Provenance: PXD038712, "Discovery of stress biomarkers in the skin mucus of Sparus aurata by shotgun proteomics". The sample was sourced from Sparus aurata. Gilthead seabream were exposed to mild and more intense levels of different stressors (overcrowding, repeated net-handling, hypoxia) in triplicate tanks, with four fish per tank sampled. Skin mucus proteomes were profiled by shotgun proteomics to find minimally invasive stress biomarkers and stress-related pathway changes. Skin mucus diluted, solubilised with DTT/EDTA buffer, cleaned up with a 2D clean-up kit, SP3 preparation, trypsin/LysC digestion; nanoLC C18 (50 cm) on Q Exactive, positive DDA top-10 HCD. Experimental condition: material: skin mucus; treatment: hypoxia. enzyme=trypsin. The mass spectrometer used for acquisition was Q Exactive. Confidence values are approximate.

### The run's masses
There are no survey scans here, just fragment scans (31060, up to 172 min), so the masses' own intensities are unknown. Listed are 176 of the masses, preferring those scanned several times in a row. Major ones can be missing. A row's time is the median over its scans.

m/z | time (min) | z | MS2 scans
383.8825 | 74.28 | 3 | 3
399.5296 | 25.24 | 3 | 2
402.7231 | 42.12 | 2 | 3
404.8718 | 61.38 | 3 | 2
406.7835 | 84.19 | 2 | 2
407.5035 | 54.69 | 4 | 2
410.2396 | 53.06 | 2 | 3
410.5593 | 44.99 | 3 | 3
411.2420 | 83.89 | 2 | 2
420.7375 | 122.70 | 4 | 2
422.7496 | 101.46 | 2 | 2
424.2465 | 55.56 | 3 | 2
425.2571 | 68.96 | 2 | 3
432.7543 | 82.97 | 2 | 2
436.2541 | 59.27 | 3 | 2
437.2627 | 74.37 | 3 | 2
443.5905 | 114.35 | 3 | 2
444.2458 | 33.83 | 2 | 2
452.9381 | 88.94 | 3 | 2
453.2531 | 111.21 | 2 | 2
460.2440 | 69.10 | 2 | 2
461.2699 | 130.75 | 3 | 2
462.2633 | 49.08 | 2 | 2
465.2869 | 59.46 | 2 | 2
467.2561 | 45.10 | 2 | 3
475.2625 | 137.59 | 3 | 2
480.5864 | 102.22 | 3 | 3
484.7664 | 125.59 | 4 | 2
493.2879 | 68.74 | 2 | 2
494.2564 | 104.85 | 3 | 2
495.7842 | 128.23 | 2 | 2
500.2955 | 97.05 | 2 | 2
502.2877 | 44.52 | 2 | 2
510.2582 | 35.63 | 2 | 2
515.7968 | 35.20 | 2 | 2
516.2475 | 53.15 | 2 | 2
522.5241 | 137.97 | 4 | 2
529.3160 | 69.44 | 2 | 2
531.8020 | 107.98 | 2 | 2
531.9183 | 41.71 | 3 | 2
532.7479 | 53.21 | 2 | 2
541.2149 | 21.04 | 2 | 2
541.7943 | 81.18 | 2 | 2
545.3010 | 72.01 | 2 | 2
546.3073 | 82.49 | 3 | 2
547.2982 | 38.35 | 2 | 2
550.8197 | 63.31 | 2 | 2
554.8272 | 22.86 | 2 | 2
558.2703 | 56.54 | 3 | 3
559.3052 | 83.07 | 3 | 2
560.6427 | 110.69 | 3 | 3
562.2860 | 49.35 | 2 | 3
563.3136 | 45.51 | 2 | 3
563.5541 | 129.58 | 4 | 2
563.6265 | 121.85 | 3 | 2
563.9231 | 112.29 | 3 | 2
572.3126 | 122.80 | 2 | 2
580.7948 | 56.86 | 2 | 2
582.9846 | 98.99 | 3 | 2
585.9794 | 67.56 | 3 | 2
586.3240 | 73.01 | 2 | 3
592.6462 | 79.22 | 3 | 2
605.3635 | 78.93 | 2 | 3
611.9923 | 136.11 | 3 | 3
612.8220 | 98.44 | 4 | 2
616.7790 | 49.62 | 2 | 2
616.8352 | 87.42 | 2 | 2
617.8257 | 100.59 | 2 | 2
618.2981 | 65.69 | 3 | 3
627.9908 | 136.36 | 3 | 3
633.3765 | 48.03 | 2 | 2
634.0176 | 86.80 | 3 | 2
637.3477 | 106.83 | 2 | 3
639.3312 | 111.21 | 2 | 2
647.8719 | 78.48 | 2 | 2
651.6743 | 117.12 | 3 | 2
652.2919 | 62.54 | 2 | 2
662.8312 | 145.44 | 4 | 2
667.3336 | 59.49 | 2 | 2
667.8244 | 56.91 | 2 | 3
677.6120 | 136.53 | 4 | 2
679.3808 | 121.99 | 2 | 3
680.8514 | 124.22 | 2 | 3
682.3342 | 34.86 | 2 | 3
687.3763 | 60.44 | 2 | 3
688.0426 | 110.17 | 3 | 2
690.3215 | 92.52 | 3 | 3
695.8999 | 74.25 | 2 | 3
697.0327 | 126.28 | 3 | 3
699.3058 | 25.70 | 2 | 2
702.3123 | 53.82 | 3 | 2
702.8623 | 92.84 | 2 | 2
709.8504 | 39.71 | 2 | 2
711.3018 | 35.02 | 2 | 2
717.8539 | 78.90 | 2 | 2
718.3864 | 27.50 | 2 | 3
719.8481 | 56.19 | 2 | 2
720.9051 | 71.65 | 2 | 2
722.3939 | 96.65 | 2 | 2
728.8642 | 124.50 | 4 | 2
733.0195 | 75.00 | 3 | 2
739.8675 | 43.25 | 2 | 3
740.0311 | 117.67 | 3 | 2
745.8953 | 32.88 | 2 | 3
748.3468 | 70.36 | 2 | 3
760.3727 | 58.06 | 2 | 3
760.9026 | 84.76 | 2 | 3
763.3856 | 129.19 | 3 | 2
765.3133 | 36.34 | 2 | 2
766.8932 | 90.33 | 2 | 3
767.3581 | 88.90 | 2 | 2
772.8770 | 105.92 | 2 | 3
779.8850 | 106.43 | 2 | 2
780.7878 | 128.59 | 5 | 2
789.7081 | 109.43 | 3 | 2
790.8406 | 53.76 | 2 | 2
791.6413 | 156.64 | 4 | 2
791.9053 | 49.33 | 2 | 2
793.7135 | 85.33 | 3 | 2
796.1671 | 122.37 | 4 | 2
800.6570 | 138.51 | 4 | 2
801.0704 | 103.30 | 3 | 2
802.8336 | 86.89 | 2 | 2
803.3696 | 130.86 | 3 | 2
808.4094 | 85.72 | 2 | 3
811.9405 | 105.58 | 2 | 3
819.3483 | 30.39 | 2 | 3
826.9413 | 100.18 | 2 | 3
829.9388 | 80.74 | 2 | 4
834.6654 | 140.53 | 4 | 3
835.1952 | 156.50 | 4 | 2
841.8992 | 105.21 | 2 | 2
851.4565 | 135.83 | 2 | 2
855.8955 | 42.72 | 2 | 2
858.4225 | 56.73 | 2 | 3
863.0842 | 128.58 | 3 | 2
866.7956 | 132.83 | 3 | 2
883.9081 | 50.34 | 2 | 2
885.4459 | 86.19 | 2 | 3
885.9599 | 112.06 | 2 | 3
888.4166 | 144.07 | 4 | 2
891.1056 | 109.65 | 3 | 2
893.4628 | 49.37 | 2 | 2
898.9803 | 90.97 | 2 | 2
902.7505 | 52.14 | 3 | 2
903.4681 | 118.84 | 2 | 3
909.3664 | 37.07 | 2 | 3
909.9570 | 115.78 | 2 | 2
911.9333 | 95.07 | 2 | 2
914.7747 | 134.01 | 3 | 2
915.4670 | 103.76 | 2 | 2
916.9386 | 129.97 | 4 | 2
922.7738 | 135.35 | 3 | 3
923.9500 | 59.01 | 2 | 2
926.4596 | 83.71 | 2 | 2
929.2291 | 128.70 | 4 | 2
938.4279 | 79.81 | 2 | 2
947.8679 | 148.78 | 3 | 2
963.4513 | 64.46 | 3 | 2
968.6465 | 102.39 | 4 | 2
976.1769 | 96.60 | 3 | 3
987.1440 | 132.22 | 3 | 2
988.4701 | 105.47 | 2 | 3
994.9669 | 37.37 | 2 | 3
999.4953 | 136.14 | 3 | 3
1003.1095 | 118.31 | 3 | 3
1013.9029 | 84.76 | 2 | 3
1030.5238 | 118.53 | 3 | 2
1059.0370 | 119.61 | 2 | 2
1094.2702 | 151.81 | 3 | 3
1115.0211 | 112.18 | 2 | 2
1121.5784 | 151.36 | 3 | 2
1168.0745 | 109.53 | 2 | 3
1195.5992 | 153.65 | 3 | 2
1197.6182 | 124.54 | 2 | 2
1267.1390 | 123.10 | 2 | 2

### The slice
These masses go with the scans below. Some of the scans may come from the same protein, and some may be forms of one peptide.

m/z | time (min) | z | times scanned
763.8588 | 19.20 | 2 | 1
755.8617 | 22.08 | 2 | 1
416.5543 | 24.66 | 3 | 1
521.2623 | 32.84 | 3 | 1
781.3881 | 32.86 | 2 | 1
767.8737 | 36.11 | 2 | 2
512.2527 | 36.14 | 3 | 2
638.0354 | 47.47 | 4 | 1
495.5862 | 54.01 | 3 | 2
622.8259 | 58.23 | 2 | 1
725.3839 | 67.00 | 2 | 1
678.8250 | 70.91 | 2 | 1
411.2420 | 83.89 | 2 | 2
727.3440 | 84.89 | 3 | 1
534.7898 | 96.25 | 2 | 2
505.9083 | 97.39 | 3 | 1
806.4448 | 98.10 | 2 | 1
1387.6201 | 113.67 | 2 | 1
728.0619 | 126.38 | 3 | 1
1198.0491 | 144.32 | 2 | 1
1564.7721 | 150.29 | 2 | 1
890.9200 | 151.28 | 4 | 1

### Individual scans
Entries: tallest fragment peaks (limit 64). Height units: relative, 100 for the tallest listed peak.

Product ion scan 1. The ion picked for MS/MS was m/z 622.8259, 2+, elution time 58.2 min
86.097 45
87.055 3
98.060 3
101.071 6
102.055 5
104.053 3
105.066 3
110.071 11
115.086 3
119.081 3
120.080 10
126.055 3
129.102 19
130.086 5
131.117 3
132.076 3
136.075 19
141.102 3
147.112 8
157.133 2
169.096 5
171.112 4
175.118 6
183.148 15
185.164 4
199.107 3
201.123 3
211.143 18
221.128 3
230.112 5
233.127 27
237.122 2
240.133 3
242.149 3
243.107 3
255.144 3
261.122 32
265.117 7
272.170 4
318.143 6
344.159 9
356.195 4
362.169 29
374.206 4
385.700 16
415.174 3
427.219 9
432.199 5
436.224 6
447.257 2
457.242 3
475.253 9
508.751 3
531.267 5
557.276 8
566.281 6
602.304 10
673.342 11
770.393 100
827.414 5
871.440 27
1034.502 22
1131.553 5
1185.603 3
Putative peptide: IPYTPAAVC[+57.0215]PR, very strong
Source protein: UDP-glucose 6-dehydrogenase (UGDH, A0A671TG73)
Interpreted peaks: L/I immonium = 86.097; Y immonium = 136.075; int. PA-CO = 141.102; int. PA = 169.096; int. AV = 171.112; y1 = 175.118; a2 = 183.148; int. TP = 199.107; b2 = 211.143; int. PY-CO = 233.127; int. YT-CO = 237.122; int. PAA = 240.133; int. AAV = 242.149; y2-NH3 = 255.144; int. PY = 261.122; int. YT = 265.117; y2 = 272.170; int. PYT-H2O = 344.159; b3-H2O = 356.195; int. PYT = 362.169; b3 = 374.206; y7 2+ = 385.700; y3-NH3 = 415.174; y8-H2O 2+ = 427.219; y3 = 432.199; y8 2+ = 436.224; a4 = 447.257; b4-H2O = 457.242; b4 = 475.253; y9-H2O 2+ = 508.751; y4 = 531.267; y10-H2O 2+ = 557.276; y10 2+ = 566.281; y5 = 602.304; y6 = 673.342; y7 = 770.393; y8 = 871.440; y9 = 1034.502; y10 = 1131.553

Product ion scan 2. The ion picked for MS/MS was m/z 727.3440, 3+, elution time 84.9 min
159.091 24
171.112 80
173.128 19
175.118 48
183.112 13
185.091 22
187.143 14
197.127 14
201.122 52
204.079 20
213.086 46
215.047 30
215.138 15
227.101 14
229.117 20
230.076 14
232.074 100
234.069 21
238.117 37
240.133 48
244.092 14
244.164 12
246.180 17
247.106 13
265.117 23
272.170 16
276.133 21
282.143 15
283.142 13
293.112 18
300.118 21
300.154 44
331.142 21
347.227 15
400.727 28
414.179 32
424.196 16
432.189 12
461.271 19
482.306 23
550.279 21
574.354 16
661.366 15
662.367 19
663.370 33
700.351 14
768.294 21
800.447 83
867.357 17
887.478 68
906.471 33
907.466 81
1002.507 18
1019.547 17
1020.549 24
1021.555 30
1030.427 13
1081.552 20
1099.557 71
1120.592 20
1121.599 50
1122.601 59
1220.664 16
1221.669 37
Putative peptide: AVEYFQDNNPDSPELNTVK, very strong
Source protein: Exocyst complex component 7 (EXOC7, A0A671XPM6)
Interpreted peaks: b2 = 171.112; y2 = 246.180; b3-H2O = 282.143; int. PDS = 300.118; b3 = 300.154; y3 = 347.227; y7 2+ = 400.727; y4 = 461.271; y10 2+ = 550.279; y5 = 574.354; y7 = 800.447; y8 = 887.478; y9 = 1002.507; y10-H2O = 1081.552; y10 = 1099.557
Apparently also in the isolation window: AC[+57.0215]VTIGDQNFVVK, 2+, precursor 725.87. Ions: b2 = 232.074; b3 = 331.142; b4 = 432.189; y9 = 1019.547; y10 = 1120.592

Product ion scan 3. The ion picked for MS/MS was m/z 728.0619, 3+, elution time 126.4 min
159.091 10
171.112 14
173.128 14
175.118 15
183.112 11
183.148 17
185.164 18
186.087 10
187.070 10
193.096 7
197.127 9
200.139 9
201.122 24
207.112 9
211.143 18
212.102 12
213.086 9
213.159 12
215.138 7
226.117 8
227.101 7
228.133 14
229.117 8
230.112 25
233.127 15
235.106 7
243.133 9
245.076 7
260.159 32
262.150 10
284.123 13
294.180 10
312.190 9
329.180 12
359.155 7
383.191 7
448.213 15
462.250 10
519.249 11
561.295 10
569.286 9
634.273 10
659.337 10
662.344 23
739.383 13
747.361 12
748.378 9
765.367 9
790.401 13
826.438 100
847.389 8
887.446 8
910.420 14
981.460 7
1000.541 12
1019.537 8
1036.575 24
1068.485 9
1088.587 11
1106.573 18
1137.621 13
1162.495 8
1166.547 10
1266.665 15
Putative peptide: VALRGDDVPLTEQTVTQVLQ, strong
Source protein: Coatomer subunit zeta (COPZ1, A0A671X9N0)
Interpreted peaks: b2 = 171.112; y2-NH3 = 243.133; y2 = 260.159; int. PLT-H2O = 294.180; int. PLT = 312.190; int. QTV = 329.180; int. TEQ = 359.155; b9 2+ = 462.250; b14-H2O 2+ = 739.383; b8 = 826.438; b10 = 1036.575; b11 = 1137.621; b12 = 1266.665

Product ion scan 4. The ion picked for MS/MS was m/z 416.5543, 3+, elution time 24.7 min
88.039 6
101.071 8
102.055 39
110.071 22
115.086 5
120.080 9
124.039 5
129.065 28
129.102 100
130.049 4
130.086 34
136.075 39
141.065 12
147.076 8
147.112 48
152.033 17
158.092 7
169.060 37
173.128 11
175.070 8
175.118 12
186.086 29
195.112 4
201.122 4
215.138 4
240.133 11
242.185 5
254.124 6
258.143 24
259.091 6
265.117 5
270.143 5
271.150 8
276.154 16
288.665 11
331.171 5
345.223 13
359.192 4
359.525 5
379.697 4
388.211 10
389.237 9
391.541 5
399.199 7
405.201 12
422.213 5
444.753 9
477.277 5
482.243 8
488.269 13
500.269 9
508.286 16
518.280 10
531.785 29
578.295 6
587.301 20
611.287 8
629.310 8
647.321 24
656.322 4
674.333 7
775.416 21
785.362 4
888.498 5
Putative peptide: GQSSLKEEIEK, very strong
Source protein: Lipoxygenase domain-containing protein (LOC115591220, A0A671X1L3)
Interpreted peaks: Q immonium = 101.071; E immonium = 102.055; y1-H2O = 129.102; y1-NH3 = 130.086; int. SS-CO = 147.076; y1 = 147.112; a2 = 158.092; b2-NH3 = 169.060; int. SL-CO = 173.128; int. SS = 175.070; b2 = 186.086; int. SL = 201.122; int. LK = 242.185; y2-H2O = 258.143; int. EE = 259.091; y2 = 276.154; y6-NH3 2+ = 379.697; y6 2+ = 388.211; y3 = 389.237; y7 2+ = 444.753; y8 2+ = 488.269; y4-H2O = 500.269; y4 = 518.280; y9 2+ = 531.785; y10-NH3 2+ = 587.301; y5-H2O = 629.310; y5 = 647.321; y6 = 775.416; y7 = 888.498

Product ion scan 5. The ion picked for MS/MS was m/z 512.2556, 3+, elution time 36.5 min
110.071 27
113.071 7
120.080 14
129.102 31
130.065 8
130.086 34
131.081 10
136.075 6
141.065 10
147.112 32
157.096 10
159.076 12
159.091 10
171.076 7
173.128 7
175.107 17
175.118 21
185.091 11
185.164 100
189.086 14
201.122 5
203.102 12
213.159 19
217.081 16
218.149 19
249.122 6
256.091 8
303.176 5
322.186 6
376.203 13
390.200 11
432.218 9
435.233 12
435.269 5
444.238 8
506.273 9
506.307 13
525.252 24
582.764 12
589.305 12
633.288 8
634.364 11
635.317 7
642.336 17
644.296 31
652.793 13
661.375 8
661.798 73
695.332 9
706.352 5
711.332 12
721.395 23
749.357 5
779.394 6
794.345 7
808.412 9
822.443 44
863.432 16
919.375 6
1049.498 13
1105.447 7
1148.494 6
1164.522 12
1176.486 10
Putative peptide: LVGTDGESDRTWAK, very strong
Source protein: Lipoxygenase domain-containing protein (LOC115591220, A0A671X1L3)
Interpreted peaks: y1-H2O = 129.102; y1-NH3 = 130.086; int. GT-CO = 131.081; int. GT-H2O = 141.065; y1 = 147.112; int. VG = 157.096; int. GT = 159.076; W immonium = 159.091; a2 = 185.164; int. TD-CO = 189.086; y2-NH3 = 201.122; b2 = 213.159; int. TD = 217.081; y2 = 218.149; y5-H2O 2+ = 322.186; y7 2+ = 432.218; y9 2+ = 525.252; y10 2+ = 582.764; y11 2+ = 633.288; y12-H2O 2+ = 652.793; y5 = 661.375; y12 2+ = 661.798; y13 2+ = 711.332; y7 = 863.432; y9 = 1049.498; y10 = 1164.522
Apparently also in the isolation window: TTTSQAIFR, 2+, precursor 512.77. Ions: y1 = 175.118; b2 = 203.102; y3 = 435.269; y4 = 506.307; y5 = 634.364; y6 = 721.395; y7 = 822.443

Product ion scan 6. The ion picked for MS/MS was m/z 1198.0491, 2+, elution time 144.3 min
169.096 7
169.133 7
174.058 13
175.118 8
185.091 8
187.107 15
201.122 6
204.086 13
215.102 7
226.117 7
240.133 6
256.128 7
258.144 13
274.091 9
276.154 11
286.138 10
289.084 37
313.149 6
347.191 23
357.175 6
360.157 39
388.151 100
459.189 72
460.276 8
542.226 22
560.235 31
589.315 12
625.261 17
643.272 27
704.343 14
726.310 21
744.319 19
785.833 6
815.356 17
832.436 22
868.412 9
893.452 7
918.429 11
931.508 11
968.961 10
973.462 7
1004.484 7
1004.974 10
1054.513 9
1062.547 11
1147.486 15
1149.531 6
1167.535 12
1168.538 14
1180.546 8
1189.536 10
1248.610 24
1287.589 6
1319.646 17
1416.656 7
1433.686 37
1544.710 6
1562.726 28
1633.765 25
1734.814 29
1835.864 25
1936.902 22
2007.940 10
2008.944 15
Putative peptide: [+42.0106]-MDVATTTAENAGEMVKDELAEK, very strong
Source protein: DNA replication licensing factor MCM6 (MCM6, A0A671TUN1)
Interpreted peaks: b1 = 174.058; int. DV-CO = 187.107; int. DV = 215.102; y2-H2O = 258.144; y2 = 276.154; int. DVA = 286.138; b2 = 289.084; y3 = 347.191; a3 = 360.157; b3 = 388.151; b4 = 459.189; y4 = 460.276; b5-H2O = 542.226; b5 = 560.235; y5 = 589.315; b6-H2O = 643.272; y6 = 704.343; b7-H2O = 744.319; b8-H2O = 815.356; y7 = 832.436; y17 2+ = 918.429; y8 = 931.508; y18 2+ = 968.961; y19 2+ = 1004.484; y9 = 1062.547; b11 = 1147.486; precursor-NH3 2+ = 1189.536; y11 = 1248.610; y12 = 1319.646; y13-NH3 = 1416.656; y13 = 1433.686; y14-H2O = 1544.710; y14 = 1562.726; y15 = 1633.765; y16 = 1734.814; y17 = 1835.864; y18 = 1936.902; y19 = 2007.940; y19 isotope = 2008.944

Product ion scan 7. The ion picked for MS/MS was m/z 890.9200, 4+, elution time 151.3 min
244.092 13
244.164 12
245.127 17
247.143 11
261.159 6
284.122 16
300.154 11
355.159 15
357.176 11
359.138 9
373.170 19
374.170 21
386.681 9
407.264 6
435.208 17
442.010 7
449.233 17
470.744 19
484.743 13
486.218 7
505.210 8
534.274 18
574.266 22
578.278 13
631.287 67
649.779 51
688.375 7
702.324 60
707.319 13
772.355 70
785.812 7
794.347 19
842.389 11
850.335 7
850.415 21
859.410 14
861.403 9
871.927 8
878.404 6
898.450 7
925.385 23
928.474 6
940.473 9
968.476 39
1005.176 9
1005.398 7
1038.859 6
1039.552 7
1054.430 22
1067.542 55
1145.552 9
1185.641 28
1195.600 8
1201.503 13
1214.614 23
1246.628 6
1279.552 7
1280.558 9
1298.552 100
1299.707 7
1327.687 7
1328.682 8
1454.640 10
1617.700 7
Putative peptide: SAIRDDNPVVFLENELMYGVPFEMSEESQSK, very strong
Source protein: Pyruvate dehydrogenase E1 component subunit beta (PDHB, A0A671XX00)
Interpreted peaks: int. EN = 244.092; a3 = 244.164; int. PF = 245.127; int. VF = 247.143; int. FL = 261.159; int. LEN = 357.176; int. ELM = 374.170; b7 2+ = 386.681; b8 2+ = 435.208; y4 = 449.233; b9 2+ = 484.743; int. LENE = 486.218; int. PFEM = 505.210; b10 2+ = 534.274; y5 = 578.278; y11 2+ = 649.779; y6 = 707.319; b7 = 772.355; y7 = 794.347; b15 2+ = 850.415; b16-NH3 2+ = 898.450; y8 = 925.385; b9 = 968.476; a10 = 1039.552; y9 = 1054.430; b10 = 1067.542; y10 = 1201.503; b11 = 1214.614; y11 = 1298.552; a12 = 1299.707; b12 = 1327.687; b12 isotope = 1328.682; y13 = 1454.640; y14 = 1617.700

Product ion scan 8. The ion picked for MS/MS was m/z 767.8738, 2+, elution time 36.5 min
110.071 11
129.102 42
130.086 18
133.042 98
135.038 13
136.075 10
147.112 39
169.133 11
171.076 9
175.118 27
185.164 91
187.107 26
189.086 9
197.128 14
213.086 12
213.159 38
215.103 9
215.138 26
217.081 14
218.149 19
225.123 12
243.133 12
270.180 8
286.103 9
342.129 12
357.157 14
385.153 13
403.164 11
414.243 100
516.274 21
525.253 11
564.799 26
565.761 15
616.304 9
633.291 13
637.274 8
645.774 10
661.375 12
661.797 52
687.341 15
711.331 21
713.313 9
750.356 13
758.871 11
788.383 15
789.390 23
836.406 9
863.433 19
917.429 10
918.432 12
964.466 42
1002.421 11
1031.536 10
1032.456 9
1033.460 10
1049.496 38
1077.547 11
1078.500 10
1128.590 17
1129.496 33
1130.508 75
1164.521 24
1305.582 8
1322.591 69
Same neutral mass as scan 5, in a different charge state and at about the same time. The peaks in common include scan 5's y5, y7, y9, y9 2+, y10, y11 2+, y12 2+ and y13 2+.
Putative peptide: LVGTDGESDRTWAK, strong
Source protein: Lipoxygenase domain-containing protein (LOC115591220, A0A671X1L3)
Interpreted peaks: y1-H2O = 129.102; y1-NH3 = 130.086; y1 = 147.112; a2 = 185.164; b2 = 213.159; y2 = 218.149; b3 = 270.180; y9 2+ = 525.253; y11 2+ = 633.291; y5 = 661.375; y12 2+ = 661.797; y13 2+ = 711.331; precursor-H2O 2+ = 758.871; y7 = 863.433; y9 = 1049.496; y10 = 1164.521; y12 = 1322.591

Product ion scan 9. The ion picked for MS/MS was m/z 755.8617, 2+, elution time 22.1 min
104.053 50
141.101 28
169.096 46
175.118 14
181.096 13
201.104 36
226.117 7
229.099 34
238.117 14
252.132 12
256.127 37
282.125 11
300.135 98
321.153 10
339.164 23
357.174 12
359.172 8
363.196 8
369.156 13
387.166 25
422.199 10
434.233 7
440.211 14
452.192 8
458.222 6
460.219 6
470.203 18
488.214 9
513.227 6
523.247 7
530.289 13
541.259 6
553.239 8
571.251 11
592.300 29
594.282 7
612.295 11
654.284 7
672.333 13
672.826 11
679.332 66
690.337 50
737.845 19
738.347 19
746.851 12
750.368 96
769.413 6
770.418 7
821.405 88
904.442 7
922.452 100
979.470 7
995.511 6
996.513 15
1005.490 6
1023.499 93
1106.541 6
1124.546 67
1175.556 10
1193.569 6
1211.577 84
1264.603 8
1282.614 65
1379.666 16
Putative peptide: MPASTTTAASGTATSR, very strong
Source protein: Eukaryotic translation initiation factor 3 subunit L (EIF3L, A0A671XI04)
Interpreted peaks: M immonium = 104.053; int. PA-CO = 141.101; int. PA = 169.096; y1 = 175.118; a2 = 201.104; b2 = 229.099; int. PAS-H2O = 238.117; int. PAS = 256.127; b3-H2O = 282.125; b3 = 300.135; int. PAST = 357.174; a4 = 359.172; y3 = 363.196; b4-H2O = 369.156; b4 = 387.166; y4 = 434.233; int. PASTT = 458.222; a5 = 460.219; b5-H2O = 470.203; b5 = 488.214; b6-H2O = 571.251; y6 = 592.300; y7 = 679.332; y15 2+ = 690.337; precursor-H2O 2+ = 746.851; y8 = 750.368; y9 = 821.405; y10-H2O = 904.442; y10 = 922.452; y11-H2O = 1005.490; y11 = 1023.499; y12-H2O = 1106.541; y12 = 1124.546; y13-H2O = 1193.569; y13 = 1211.577; y14-H2O = 1264.603; y14 = 1282.614; y15 = 1379.666

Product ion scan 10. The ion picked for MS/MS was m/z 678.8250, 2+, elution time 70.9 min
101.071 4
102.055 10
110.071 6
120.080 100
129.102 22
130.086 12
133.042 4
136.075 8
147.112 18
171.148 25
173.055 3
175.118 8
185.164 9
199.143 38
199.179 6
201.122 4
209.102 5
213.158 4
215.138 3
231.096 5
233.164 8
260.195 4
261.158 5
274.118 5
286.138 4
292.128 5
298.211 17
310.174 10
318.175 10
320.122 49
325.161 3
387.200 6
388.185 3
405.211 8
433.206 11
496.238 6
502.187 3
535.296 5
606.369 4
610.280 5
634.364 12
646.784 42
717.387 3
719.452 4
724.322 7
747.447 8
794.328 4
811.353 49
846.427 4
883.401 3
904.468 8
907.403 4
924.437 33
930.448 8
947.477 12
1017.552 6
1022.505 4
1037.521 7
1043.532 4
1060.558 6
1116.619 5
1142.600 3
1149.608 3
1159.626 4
Putative peptide: GDFLISNNGEYK, very strong
Source protein: Lectin-like (LOC115570441, A0A671XZN1)
Interpreted peaks: E immonium = 102.055; F immonium = 120.080; y1-H2O = 129.102; y1-NH3 = 130.086; Y immonium = 136.075; y1 = 147.112; b2 = 173.055; int. IS = 201.122; int. FL-CO = 233.164; int. FL = 261.158; a3 = 292.128; y2 = 310.174; b3 = 320.122; a4 = 405.211; b4 = 433.206; y4 = 496.238; y5 = 610.280; y6 = 724.322; y7-NH3 = 794.328; y7 = 811.353; y8-NH3 = 907.403; y8 = 924.437; y9 = 1037.521

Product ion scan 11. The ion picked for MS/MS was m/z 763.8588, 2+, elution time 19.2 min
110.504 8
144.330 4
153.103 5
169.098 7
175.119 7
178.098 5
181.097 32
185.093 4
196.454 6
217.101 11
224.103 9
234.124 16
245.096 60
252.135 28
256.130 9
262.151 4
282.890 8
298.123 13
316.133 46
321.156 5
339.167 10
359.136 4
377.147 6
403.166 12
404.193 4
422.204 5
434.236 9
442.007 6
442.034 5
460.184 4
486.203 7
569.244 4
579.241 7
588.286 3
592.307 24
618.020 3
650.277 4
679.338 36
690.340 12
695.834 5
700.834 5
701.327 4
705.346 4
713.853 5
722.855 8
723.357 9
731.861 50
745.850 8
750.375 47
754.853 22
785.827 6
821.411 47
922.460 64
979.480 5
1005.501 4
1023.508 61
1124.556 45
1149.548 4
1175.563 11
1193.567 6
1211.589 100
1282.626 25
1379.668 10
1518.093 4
Compared with scan 9, this peptide measures about 15.99 Da heavier. Shared peaks include scan 9's y9, y10, y11, y12, y13, y14, y15 and y15 2+. Moved by the same mass: that scan's b2 to 245.096, b3 to 316.133, b4 to 403.166.
Putative peptide: M[+15.9949]PASTTTAASGTATSR, very strong
Source protein: Eukaryotic translation initiation factor 3 subunit L (EIF3L, A0A671XI04)
Interpreted peaks: int. PA = 169.098; y1 = 175.119; b2-CH4SO = 181.097; a2 = 217.101; b2 = 245.096; b3-CH4SO = 252.135; int. PAS = 256.130; y2 = 262.151; b3-H2O = 298.123; b3 = 316.133; b4-CH4SO = 339.167; b4 = 403.166; y4 = 434.236; b5-H2O = 486.203; y6 = 592.307; y7 = 679.338; y15 2+ = 690.340; precursor-CH4SO 2+ = 731.861; y8 = 750.375; precursor-H2O 2+ = 754.853; y9 = 821.411; y10 = 922.460; y11-H2O = 1005.501; y11 = 1023.508; y12 = 1124.556; y13-H2O = 1193.567; y13 = 1211.589; y14 = 1282.626; y15 = 1379.668

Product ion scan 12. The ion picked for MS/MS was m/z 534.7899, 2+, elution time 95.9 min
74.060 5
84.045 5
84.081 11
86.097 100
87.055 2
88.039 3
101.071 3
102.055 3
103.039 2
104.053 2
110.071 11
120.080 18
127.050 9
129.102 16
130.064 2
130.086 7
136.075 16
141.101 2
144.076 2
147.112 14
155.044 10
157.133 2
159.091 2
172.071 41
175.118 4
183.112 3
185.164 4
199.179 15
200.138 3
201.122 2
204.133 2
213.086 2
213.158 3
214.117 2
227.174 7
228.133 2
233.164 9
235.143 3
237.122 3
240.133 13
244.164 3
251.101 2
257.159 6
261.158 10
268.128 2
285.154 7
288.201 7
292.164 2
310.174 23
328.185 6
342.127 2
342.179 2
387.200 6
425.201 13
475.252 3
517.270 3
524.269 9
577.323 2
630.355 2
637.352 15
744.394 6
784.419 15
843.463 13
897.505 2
Putative peptide: GNIFLVDYK, very strong
Source protein: Lipoxygenase domain-containing protein (LOC115591220, A0A671X1L3)
Interpreted peaks: K-NH3 immonium = 84.081; L/I immonium = 86.097; N immonium = 87.055; D immonium = 88.039; F immonium = 120.080; y1-H2O = 129.102; y1-NH3 = 130.086; Y immonium = 136.075; a2 = 144.076; y1 = 147.112; b2-NH3 = 155.044; b2 = 172.071; int. LV-CO = 185.164; int. NI-CO = 200.138; int. LV = 213.158; int. NI = 228.133; int. IF-CO = 233.164; a3 = 257.159; int. IF = 261.158; b3-NH3 = 268.128; b3 = 285.154; y2-H2O = 292.164; y2 = 310.174; int. LVD = 328.185; y3 = 425.201; int. FLVD = 475.252; y4 = 524.269; y5 = 637.352; y6 = 784.419; y7 = 897.505

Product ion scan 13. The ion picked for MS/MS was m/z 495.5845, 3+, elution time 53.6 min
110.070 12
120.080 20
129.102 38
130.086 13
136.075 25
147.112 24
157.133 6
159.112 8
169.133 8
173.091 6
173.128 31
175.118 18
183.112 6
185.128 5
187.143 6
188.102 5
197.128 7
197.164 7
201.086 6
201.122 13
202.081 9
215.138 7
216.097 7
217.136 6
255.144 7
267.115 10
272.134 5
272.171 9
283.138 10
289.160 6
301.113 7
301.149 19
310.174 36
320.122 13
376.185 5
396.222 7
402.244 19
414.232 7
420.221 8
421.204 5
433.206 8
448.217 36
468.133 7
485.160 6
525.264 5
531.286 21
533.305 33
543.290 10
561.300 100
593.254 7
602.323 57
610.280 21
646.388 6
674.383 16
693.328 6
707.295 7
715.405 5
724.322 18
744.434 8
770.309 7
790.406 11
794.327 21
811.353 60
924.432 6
Relative to scan 10, the neutral mass is about 128.10 Da heavier. Recurring here: scan 10's y1, y2, y5, y6, y7 and y8. Moved by the same mass: scan 10's b2 to 301.149 (b3 here), b3 to 448.217 (b4 here), b4 to 561.300 (b5 here).
Putative peptide: KGDFLISNNGEYK, very strong
Source protein: Lectin-like (LOC115570441, A0A671XZN1)
Interpreted peaks: F immonium = 120.080; y1-H2O = 129.102; y1-NH3 = 130.086; Y immonium = 136.075; y1 = 147.112; int. IS-CO = 173.128; int. IS-H2O = 183.112; int. IS = 201.122; int. SN = 202.081; b4-NH3 2+ = 216.097; b3-H2O = 283.138; int. NGE = 301.113; b3 = 301.149; y2 = 310.174; int. GDF = 320.122; int. DFL = 376.185; a4 = 420.221; y3-H2O = 421.204; int. GDFL = 433.206; b4 = 448.217; a5 = 533.305; b5-H2O = 543.290; b5 = 561.300; y5-NH3 = 593.254; y5 = 610.280; a6 = 646.388; b6 = 674.383; y6-NH3 = 707.295; y6 = 724.322; y7-NH3 = 794.327; y7 = 811.353; y8 = 924.432

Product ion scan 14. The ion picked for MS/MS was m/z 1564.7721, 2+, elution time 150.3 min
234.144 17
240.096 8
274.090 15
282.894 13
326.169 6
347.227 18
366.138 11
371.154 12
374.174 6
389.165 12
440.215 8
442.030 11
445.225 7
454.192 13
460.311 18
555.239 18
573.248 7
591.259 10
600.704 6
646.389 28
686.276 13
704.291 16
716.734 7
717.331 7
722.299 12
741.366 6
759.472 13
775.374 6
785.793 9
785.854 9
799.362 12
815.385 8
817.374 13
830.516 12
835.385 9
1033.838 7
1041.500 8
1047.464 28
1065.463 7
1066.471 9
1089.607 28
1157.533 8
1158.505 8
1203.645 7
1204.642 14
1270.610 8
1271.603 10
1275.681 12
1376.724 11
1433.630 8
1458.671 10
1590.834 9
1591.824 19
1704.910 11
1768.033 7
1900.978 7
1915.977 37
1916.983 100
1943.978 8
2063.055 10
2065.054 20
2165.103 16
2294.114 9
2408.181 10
Putative peptide: TTSEATMLETFPDINTTAN[+0.9840]GMAALWLLSK, very strong
Source protein: Lipoxygenase domain-containing protein (LOC115591220, A0A671X1L3)
Interpreted peaks: y2 = 234.144; int. PDI = 326.169; y3 = 347.227; int. MLE = 374.174; int. TSEA = 389.165; int. PDIN = 440.215; y4 = 460.311; b6-H2O = 573.248; b6 = 591.259; y5 = 646.389; b7-H2O = 704.291; b7 = 722.299; y6 = 759.472; b8-H2O = 817.374; y7 = 830.516; b8 = 835.385; b10-H2O = 1047.464; b10 = 1065.463; b10 isotope = 1066.471; y10 = 1089.607; y11 = 1204.642; y12 = 1275.681; y13 = 1376.724; y15 = 1591.824; y16 = 1704.910; y18 = 1916.983; y20 = 2165.103; y21 = 2294.114

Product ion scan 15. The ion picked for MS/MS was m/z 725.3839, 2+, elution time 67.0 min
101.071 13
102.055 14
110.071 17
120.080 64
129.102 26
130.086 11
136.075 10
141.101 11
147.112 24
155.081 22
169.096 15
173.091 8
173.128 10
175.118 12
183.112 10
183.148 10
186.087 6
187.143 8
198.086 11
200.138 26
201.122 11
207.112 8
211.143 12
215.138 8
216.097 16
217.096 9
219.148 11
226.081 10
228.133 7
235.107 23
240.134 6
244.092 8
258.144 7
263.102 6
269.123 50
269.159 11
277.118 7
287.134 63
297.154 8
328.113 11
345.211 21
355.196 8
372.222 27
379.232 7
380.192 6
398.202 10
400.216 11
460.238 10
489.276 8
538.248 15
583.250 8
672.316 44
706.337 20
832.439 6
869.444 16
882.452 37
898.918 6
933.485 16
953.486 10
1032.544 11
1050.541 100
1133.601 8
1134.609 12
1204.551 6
Putative peptide: ATNIPAPLPDDPTK, very strong
Source protein: Dynactin subunit 4 (DCTN4, A0A671U0D3)
Interpreted peaks: y1-H2O = 129.102; y1-NH3 = 130.086; int. PA-CO = 141.101; y1 = 147.112; b2-H2O = 155.081; int. PA = 169.096; b2 = 173.091; int. IP-CO = 183.148; int. TN-H2O = 198.086; int. NI-CO = 200.138; int. IP = 211.143; int. TN = 216.097; int. NI = 228.133; b3-H2O = 269.123; b3 = 287.134; int. PDD = 328.113; y3 = 345.211; a4 = 372.222; int. IPAP = 379.232; b4 = 400.216; y4 = 460.238; int. PLPDD = 538.248; y6 = 672.316; y8 = 882.452; y9 = 953.486; y10 = 1050.541

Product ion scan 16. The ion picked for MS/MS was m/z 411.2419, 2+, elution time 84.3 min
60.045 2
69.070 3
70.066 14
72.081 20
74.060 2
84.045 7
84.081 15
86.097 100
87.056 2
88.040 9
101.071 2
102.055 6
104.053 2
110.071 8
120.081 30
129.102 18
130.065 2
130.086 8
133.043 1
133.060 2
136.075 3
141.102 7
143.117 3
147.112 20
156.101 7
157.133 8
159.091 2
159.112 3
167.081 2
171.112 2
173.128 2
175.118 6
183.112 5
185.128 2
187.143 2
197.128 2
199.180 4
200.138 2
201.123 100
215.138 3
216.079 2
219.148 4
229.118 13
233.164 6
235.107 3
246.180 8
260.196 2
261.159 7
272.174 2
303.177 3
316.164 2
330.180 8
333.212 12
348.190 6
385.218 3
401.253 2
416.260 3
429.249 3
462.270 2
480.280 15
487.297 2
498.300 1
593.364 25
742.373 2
Putative peptide: DIIFSVK, very strong
Source protein: Pyruvate dehydrogenase E1 component subunit beta (PDHB, A0A671XX00)
Interpreted peaks: S immonium = 60.045; V immonium = 72.081; K-NH3 immonium = 84.081; L/I immonium = 86.097; a1 = 88.040; F immonium = 120.081; y1-H2O = 129.102; y1-NH3 = 130.086; y1 = 147.112; a2 = 201.123; b2 = 229.118; int. IF-CO = 233.164; int. FS = 235.107; y2 = 246.180; int. IF = 261.159; int. IFS-H2O = 330.180; y3 = 333.212; int. IFS = 348.190; y4-H2O = 462.270; y4 = 480.280; y5 = 593.364

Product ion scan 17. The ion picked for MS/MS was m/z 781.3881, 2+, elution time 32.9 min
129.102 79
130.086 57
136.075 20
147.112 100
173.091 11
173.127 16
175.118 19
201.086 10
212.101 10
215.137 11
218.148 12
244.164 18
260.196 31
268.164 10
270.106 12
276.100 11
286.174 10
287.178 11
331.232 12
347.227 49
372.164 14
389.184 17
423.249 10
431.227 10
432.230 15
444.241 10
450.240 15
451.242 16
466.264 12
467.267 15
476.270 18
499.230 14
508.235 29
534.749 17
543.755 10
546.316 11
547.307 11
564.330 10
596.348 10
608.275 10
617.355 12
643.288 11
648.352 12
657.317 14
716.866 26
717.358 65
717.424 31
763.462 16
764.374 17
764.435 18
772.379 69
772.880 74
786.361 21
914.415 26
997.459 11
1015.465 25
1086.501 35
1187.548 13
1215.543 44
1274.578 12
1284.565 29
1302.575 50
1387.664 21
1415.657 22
Putative peptide: ELREEEQTAESIK, very strong
Source protein: DNA replication licensing factor MCM6 (MCM6, A0A671TUN1)
Interpreted peaks: y1-H2O = 129.102; y1-NH3 = 130.086; y1 = 147.112; int. TA = 173.091; int. AE = 201.086; a2 = 215.137; y2 = 260.196; y3 = 347.227; y4 = 476.270; b8-H2O 2+ = 499.230; b8 2+ = 508.235; b9-H2O 2+ = 534.749; b9 2+ = 543.755; y5 = 547.307; b10 2+ = 608.275; y6 = 648.352; b5 = 657.317; y12 2+ = 716.866; precursor-H2O 2+ = 772.379; precursor-H2O 2+ isotope = 772.880; b6 = 786.361; b7 = 914.415; b8-H2O = 997.459; b8 = 1015.465; b9 = 1086.501; a10 = 1187.548; b10 = 1215.543; a11 = 1274.578; b11-H2O = 1284.565; b11 = 1302.575; a12 = 1387.664; b12 = 1415.657

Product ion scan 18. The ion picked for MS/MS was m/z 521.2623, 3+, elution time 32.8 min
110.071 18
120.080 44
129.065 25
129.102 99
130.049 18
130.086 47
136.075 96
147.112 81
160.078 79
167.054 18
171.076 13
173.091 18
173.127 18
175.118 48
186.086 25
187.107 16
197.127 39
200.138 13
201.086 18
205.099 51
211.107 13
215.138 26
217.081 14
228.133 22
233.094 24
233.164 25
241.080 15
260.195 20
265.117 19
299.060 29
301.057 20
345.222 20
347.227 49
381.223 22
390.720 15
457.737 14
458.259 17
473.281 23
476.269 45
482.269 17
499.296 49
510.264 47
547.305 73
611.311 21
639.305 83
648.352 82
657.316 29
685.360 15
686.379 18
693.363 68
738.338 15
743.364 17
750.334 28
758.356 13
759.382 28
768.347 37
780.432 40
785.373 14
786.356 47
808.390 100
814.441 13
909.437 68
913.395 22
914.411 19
The same neutral mass as scan 17, at another charge and at about the same time. The peaks in common include that scan's b6, b7, y1, y2, y3, y4, y5 and y6.
Putative peptide: ELREEEQTAESIK, very strong
Source protein: DNA replication licensing factor MCM6 (MCM6, A0A671TUN1)
Interpreted peaks: y1-H2O = 129.102; y1-NH3 = 130.086; y1 = 147.112; a2 = 215.138; y2 = 260.195; y3 = 347.227; b3-H2O = 381.223; y4-H2O = 458.259; y4 = 476.269; b4-H2O = 510.264; y5 = 547.305; b5-H2O = 639.305; y6 = 648.352; b5 = 657.316; y7-NH3 = 759.382; b6-H2O = 768.347; b6 = 786.356; b7 = 914.411
Apparently also in the isolation window: MTDGYQGIR, 2+, precursor 520.75. Ions: y1 = 175.118; b2 = 233.094; y3 = 345.222; y4 = 473.281; y6 = 693.363; y7 = 808.390; y8 = 909.437

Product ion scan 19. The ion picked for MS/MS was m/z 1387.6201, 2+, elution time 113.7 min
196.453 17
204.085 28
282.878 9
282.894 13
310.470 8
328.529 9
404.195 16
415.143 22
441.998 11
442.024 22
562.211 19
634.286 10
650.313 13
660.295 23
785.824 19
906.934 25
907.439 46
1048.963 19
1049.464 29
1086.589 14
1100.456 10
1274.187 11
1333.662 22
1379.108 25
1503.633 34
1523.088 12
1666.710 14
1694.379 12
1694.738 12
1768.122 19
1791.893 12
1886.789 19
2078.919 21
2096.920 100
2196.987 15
Putative peptide: QSTDFVPLGYYPEEHFTEETPC[+57.0215]K, strong
Source protein: Lipoxygenase domain-containing protein (LOC115591220, A0A671X1L3)
Interpreted peaks: y3 = 404.195; b4-NH3 = 415.143; b5-NH3 = 562.211; y5 = 634.286; b6-H2O = 660.295; y17 2+ = 1048.963; y17 2+ isotope = 1049.464; precursor-NH3 2+ = 1379.108; y12 = 1503.633; y13 = 1666.710; y15 = 1886.789; y17-H2O = 2078.919; y17 = 2096.920

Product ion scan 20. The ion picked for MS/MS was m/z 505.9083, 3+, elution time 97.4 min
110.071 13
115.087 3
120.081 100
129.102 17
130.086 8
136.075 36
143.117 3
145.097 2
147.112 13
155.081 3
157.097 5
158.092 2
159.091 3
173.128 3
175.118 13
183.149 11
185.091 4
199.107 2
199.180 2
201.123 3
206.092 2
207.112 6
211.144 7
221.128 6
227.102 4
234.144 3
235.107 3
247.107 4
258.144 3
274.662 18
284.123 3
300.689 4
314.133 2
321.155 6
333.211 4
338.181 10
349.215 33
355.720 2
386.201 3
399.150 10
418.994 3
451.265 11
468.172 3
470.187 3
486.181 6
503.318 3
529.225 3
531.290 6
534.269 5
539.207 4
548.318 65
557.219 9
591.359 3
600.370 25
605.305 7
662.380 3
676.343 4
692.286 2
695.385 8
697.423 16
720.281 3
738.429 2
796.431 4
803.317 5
Putative peptide: SPEGDAYTFPIYR, very strong
Source protein: Lipoxygenase domain-containing protein (LOC115591220, A0A671X1L3)
Interpreted peaks: F immonium = 120.081; Y immonium = 136.075; a2 = 157.097; y1-NH3 = 158.092; y1 = 175.118; int. PI-CO = 183.149; b2 = 185.091; int. PE-CO = 199.107; int. AY-CO = 207.112; int. PI = 211.144; int. PE = 227.102; int. AY = 235.107; y4 2+ = 274.662; int. PEG = 284.123; b3 = 314.133; y2-NH3 = 321.155; y2 = 338.181; int. PEGD = 399.150; y3 = 451.265; b5-H2O = 468.172; int. PEGDA = 470.187; b5 = 486.181; a6 = 529.225; y4-NH3 = 531.290; b6-H2O = 539.207; y4 = 548.318; b6 = 557.219; a7 = 692.286; y5 = 695.385; b7 = 720.281; y6 = 796.431; b8-H2O = 803.317
Apparently also in the isolation window: ILHGLGFTAAMQQK, 3+, precursor 505.61. Ions: y1 = 147.112; y4 = 534.269; b6 = 591.359; y5 = 605.305; y6 = 676.343; b7 = 738.429

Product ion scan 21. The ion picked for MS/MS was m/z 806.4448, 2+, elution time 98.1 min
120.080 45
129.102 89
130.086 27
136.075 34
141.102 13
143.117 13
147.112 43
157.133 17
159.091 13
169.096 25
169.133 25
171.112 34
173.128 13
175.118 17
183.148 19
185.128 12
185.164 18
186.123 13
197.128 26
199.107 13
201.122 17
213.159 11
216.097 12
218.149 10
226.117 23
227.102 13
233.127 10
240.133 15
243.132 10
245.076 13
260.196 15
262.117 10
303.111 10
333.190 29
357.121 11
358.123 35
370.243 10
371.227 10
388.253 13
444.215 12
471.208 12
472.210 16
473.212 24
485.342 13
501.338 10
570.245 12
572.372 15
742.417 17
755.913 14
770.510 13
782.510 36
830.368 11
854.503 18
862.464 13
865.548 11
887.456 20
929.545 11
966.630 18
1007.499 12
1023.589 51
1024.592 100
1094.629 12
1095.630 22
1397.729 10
Putative peptide: TPQNELM[+15.9949]PIAIQLK, weak; else TPQDQLM[+15.9949]PIAIQLK, weak
Source protein: Lipoxygenase domain-containing protein (LOC115591220, A0A671X1L3), if the peptide is right
Interpreted peaks for the first candidate: y1-H2O = 129.102; y1-NH3 = 130.086; y1 = 147.112; a2 = 171.112; b2 = 199.107; y2 = 260.196; y3-H2O = 370.243; y3-NH3 = 371.227; y3 = 388.253; y4 = 501.338; b5 = 570.245; y5 = 572.372; y13 2+ = 755.913; y7 = 782.510; b7 = 830.368; y8-CH4SO = 865.548; y8 = 929.545

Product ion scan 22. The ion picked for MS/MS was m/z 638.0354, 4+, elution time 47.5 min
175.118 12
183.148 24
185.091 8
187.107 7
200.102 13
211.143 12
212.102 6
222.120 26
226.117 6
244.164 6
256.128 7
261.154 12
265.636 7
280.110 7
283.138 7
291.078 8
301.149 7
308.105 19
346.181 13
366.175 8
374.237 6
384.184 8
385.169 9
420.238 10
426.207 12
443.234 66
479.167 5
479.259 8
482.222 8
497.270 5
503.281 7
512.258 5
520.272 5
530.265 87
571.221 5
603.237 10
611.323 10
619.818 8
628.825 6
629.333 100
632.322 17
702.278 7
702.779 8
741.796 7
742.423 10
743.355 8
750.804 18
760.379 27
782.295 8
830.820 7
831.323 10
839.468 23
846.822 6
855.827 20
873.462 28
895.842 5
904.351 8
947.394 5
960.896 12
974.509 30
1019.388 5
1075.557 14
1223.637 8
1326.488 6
Putative peptide: FC[+57.0215]GNENSADGHHPGTEPIVSPGNR, strong
Source protein: Vitamin K-dependent protein C (LOC115567220, A0A671WK41)
Interpreted peaks: y1 = 175.118; int. PI-CO = 183.148; int. SP = 185.091; int. VS = 187.107; int. PI = 211.143; y4 2+ = 222.120; int. PGT = 256.128; y5 2+ = 265.636; a2 = 280.110; b2 = 308.105; y3 = 346.181; int. PGTE = 385.169; y8 2+ = 420.238; y4-NH3 = 426.207; y4 = 443.234; b4 = 479.167; int. PGTEP = 482.222; y5-H2O = 512.258; y5 = 530.265; b17 3+ = 603.237; y6-H2O = 611.323; y6 = 629.333; y7 = 742.423; b15-H2O 2+ = 782.295; y8 = 839.468; b16-H2O 2+ = 846.822; b16 2+ = 855.827; b17-NH3 2+ = 895.842; b17 2+ = 904.351; b18 2+ = 960.896; y12 = 1223.637; b12 = 1326.488

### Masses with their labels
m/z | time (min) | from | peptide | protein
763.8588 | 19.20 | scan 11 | M[+15.9949]PASTTTAASGTATSR | EIF3L
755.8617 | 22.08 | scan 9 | MPASTTTAASGTATSR | EIF3L
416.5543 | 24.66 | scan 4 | GQSSLKEEIEK | Lipoxygenase domain-containing protein (A0A671X1L3)
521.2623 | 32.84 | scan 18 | ELREEEQTAESIK | MCM6
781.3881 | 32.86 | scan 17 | ELREEEQTAESIK | MCM6
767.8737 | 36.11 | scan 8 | LVGTDGESDRTWAK | Lipoxygenase domain-containing protein (A0A671X1L3)
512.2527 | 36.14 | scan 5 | LVGTDGESDRTWAK | Lipoxygenase domain-containing protein (A0A671X1L3)
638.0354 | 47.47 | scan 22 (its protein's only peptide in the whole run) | FC[+57.0215]GNENSADGHHPGTEPIVSPGNR | Vitamin K-dependent protein C (A0A671WK41) (rests on one peptide)
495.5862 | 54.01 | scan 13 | KGDFLISNNGEYK | Lectin-like (A0A671XZN1)
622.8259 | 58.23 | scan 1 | IPYTPAAVC[+57.0215]PR | UGDH
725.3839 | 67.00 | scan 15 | ATNIPAPLPDDPTK | DCTN4
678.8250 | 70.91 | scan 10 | GDFLISNNGEYK | Lectin-like (A0A671XZN1)
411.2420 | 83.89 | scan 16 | DIIFSVK | PDHB
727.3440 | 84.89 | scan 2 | AVEYFQDNNPDSPELNTVK | EXOC7
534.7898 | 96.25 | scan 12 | GNIFLVDYK | Lipoxygenase domain-containing protein (A0A671X1L3)
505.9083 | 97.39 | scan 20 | SPEGDAYTFPIYR | Lipoxygenase domain-containing protein (A0A671X1L3)
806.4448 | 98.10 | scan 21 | TPQNELM[+15.9949]PIAIQLK (uncertain) | Lipoxygenase domain-containing protein (A0A671X1L3), if the peptide is right
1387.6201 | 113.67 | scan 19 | QSTDFVPLGYYPEEHFTEETPC[+57.0215]K | Lipoxygenase domain-containing protein (A0A671X1L3)
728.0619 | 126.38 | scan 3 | VALRGDDVPLTEQTVTQVLQ | COPZ1
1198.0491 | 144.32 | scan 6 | [+42.0106]-MDVATTTAENAGEMVKDELAEK | MCM6
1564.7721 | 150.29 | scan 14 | TTSEATMLETFPDINTTAN[+0.9840]GMAALWLLSK | Lipoxygenase domain-containing protein (A0A671X1L3)
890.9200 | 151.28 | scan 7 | SAIRDDNPVVFLENELMYGVPFEMSEESQSK | PDHB

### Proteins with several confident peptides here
- Scans 4, 5, 8, 12, 14, 19 and 20: 6 peptides of Lipoxygenase domain-containing protein (LOC115591220, A0A671X1L3). These scans cover residues 26-39, 90-102, 208-227 and 517-568 of its 609 residues. Scan 21 may belong here too.
- Scans 6, 17 and 18: 2 peptides of DNA replication licensing factor MCM6 (MCM6, A0A671TUN1). These scans cover residues 5-26 and 316-328 of its 874 residues.
- Scans 7 and 16: 2 peptides of Pyruvate dehydrogenase E1 component subunit beta (PDHB, A0A671XX00). These scans cover residues 272-302 and 431-437 of its 442 residues.
- Scans 10 and 13: 2 peptides of Lectin-like (LOC115570441, A0A671XZN1). These scans cover residues 14-26 of its 116 residues.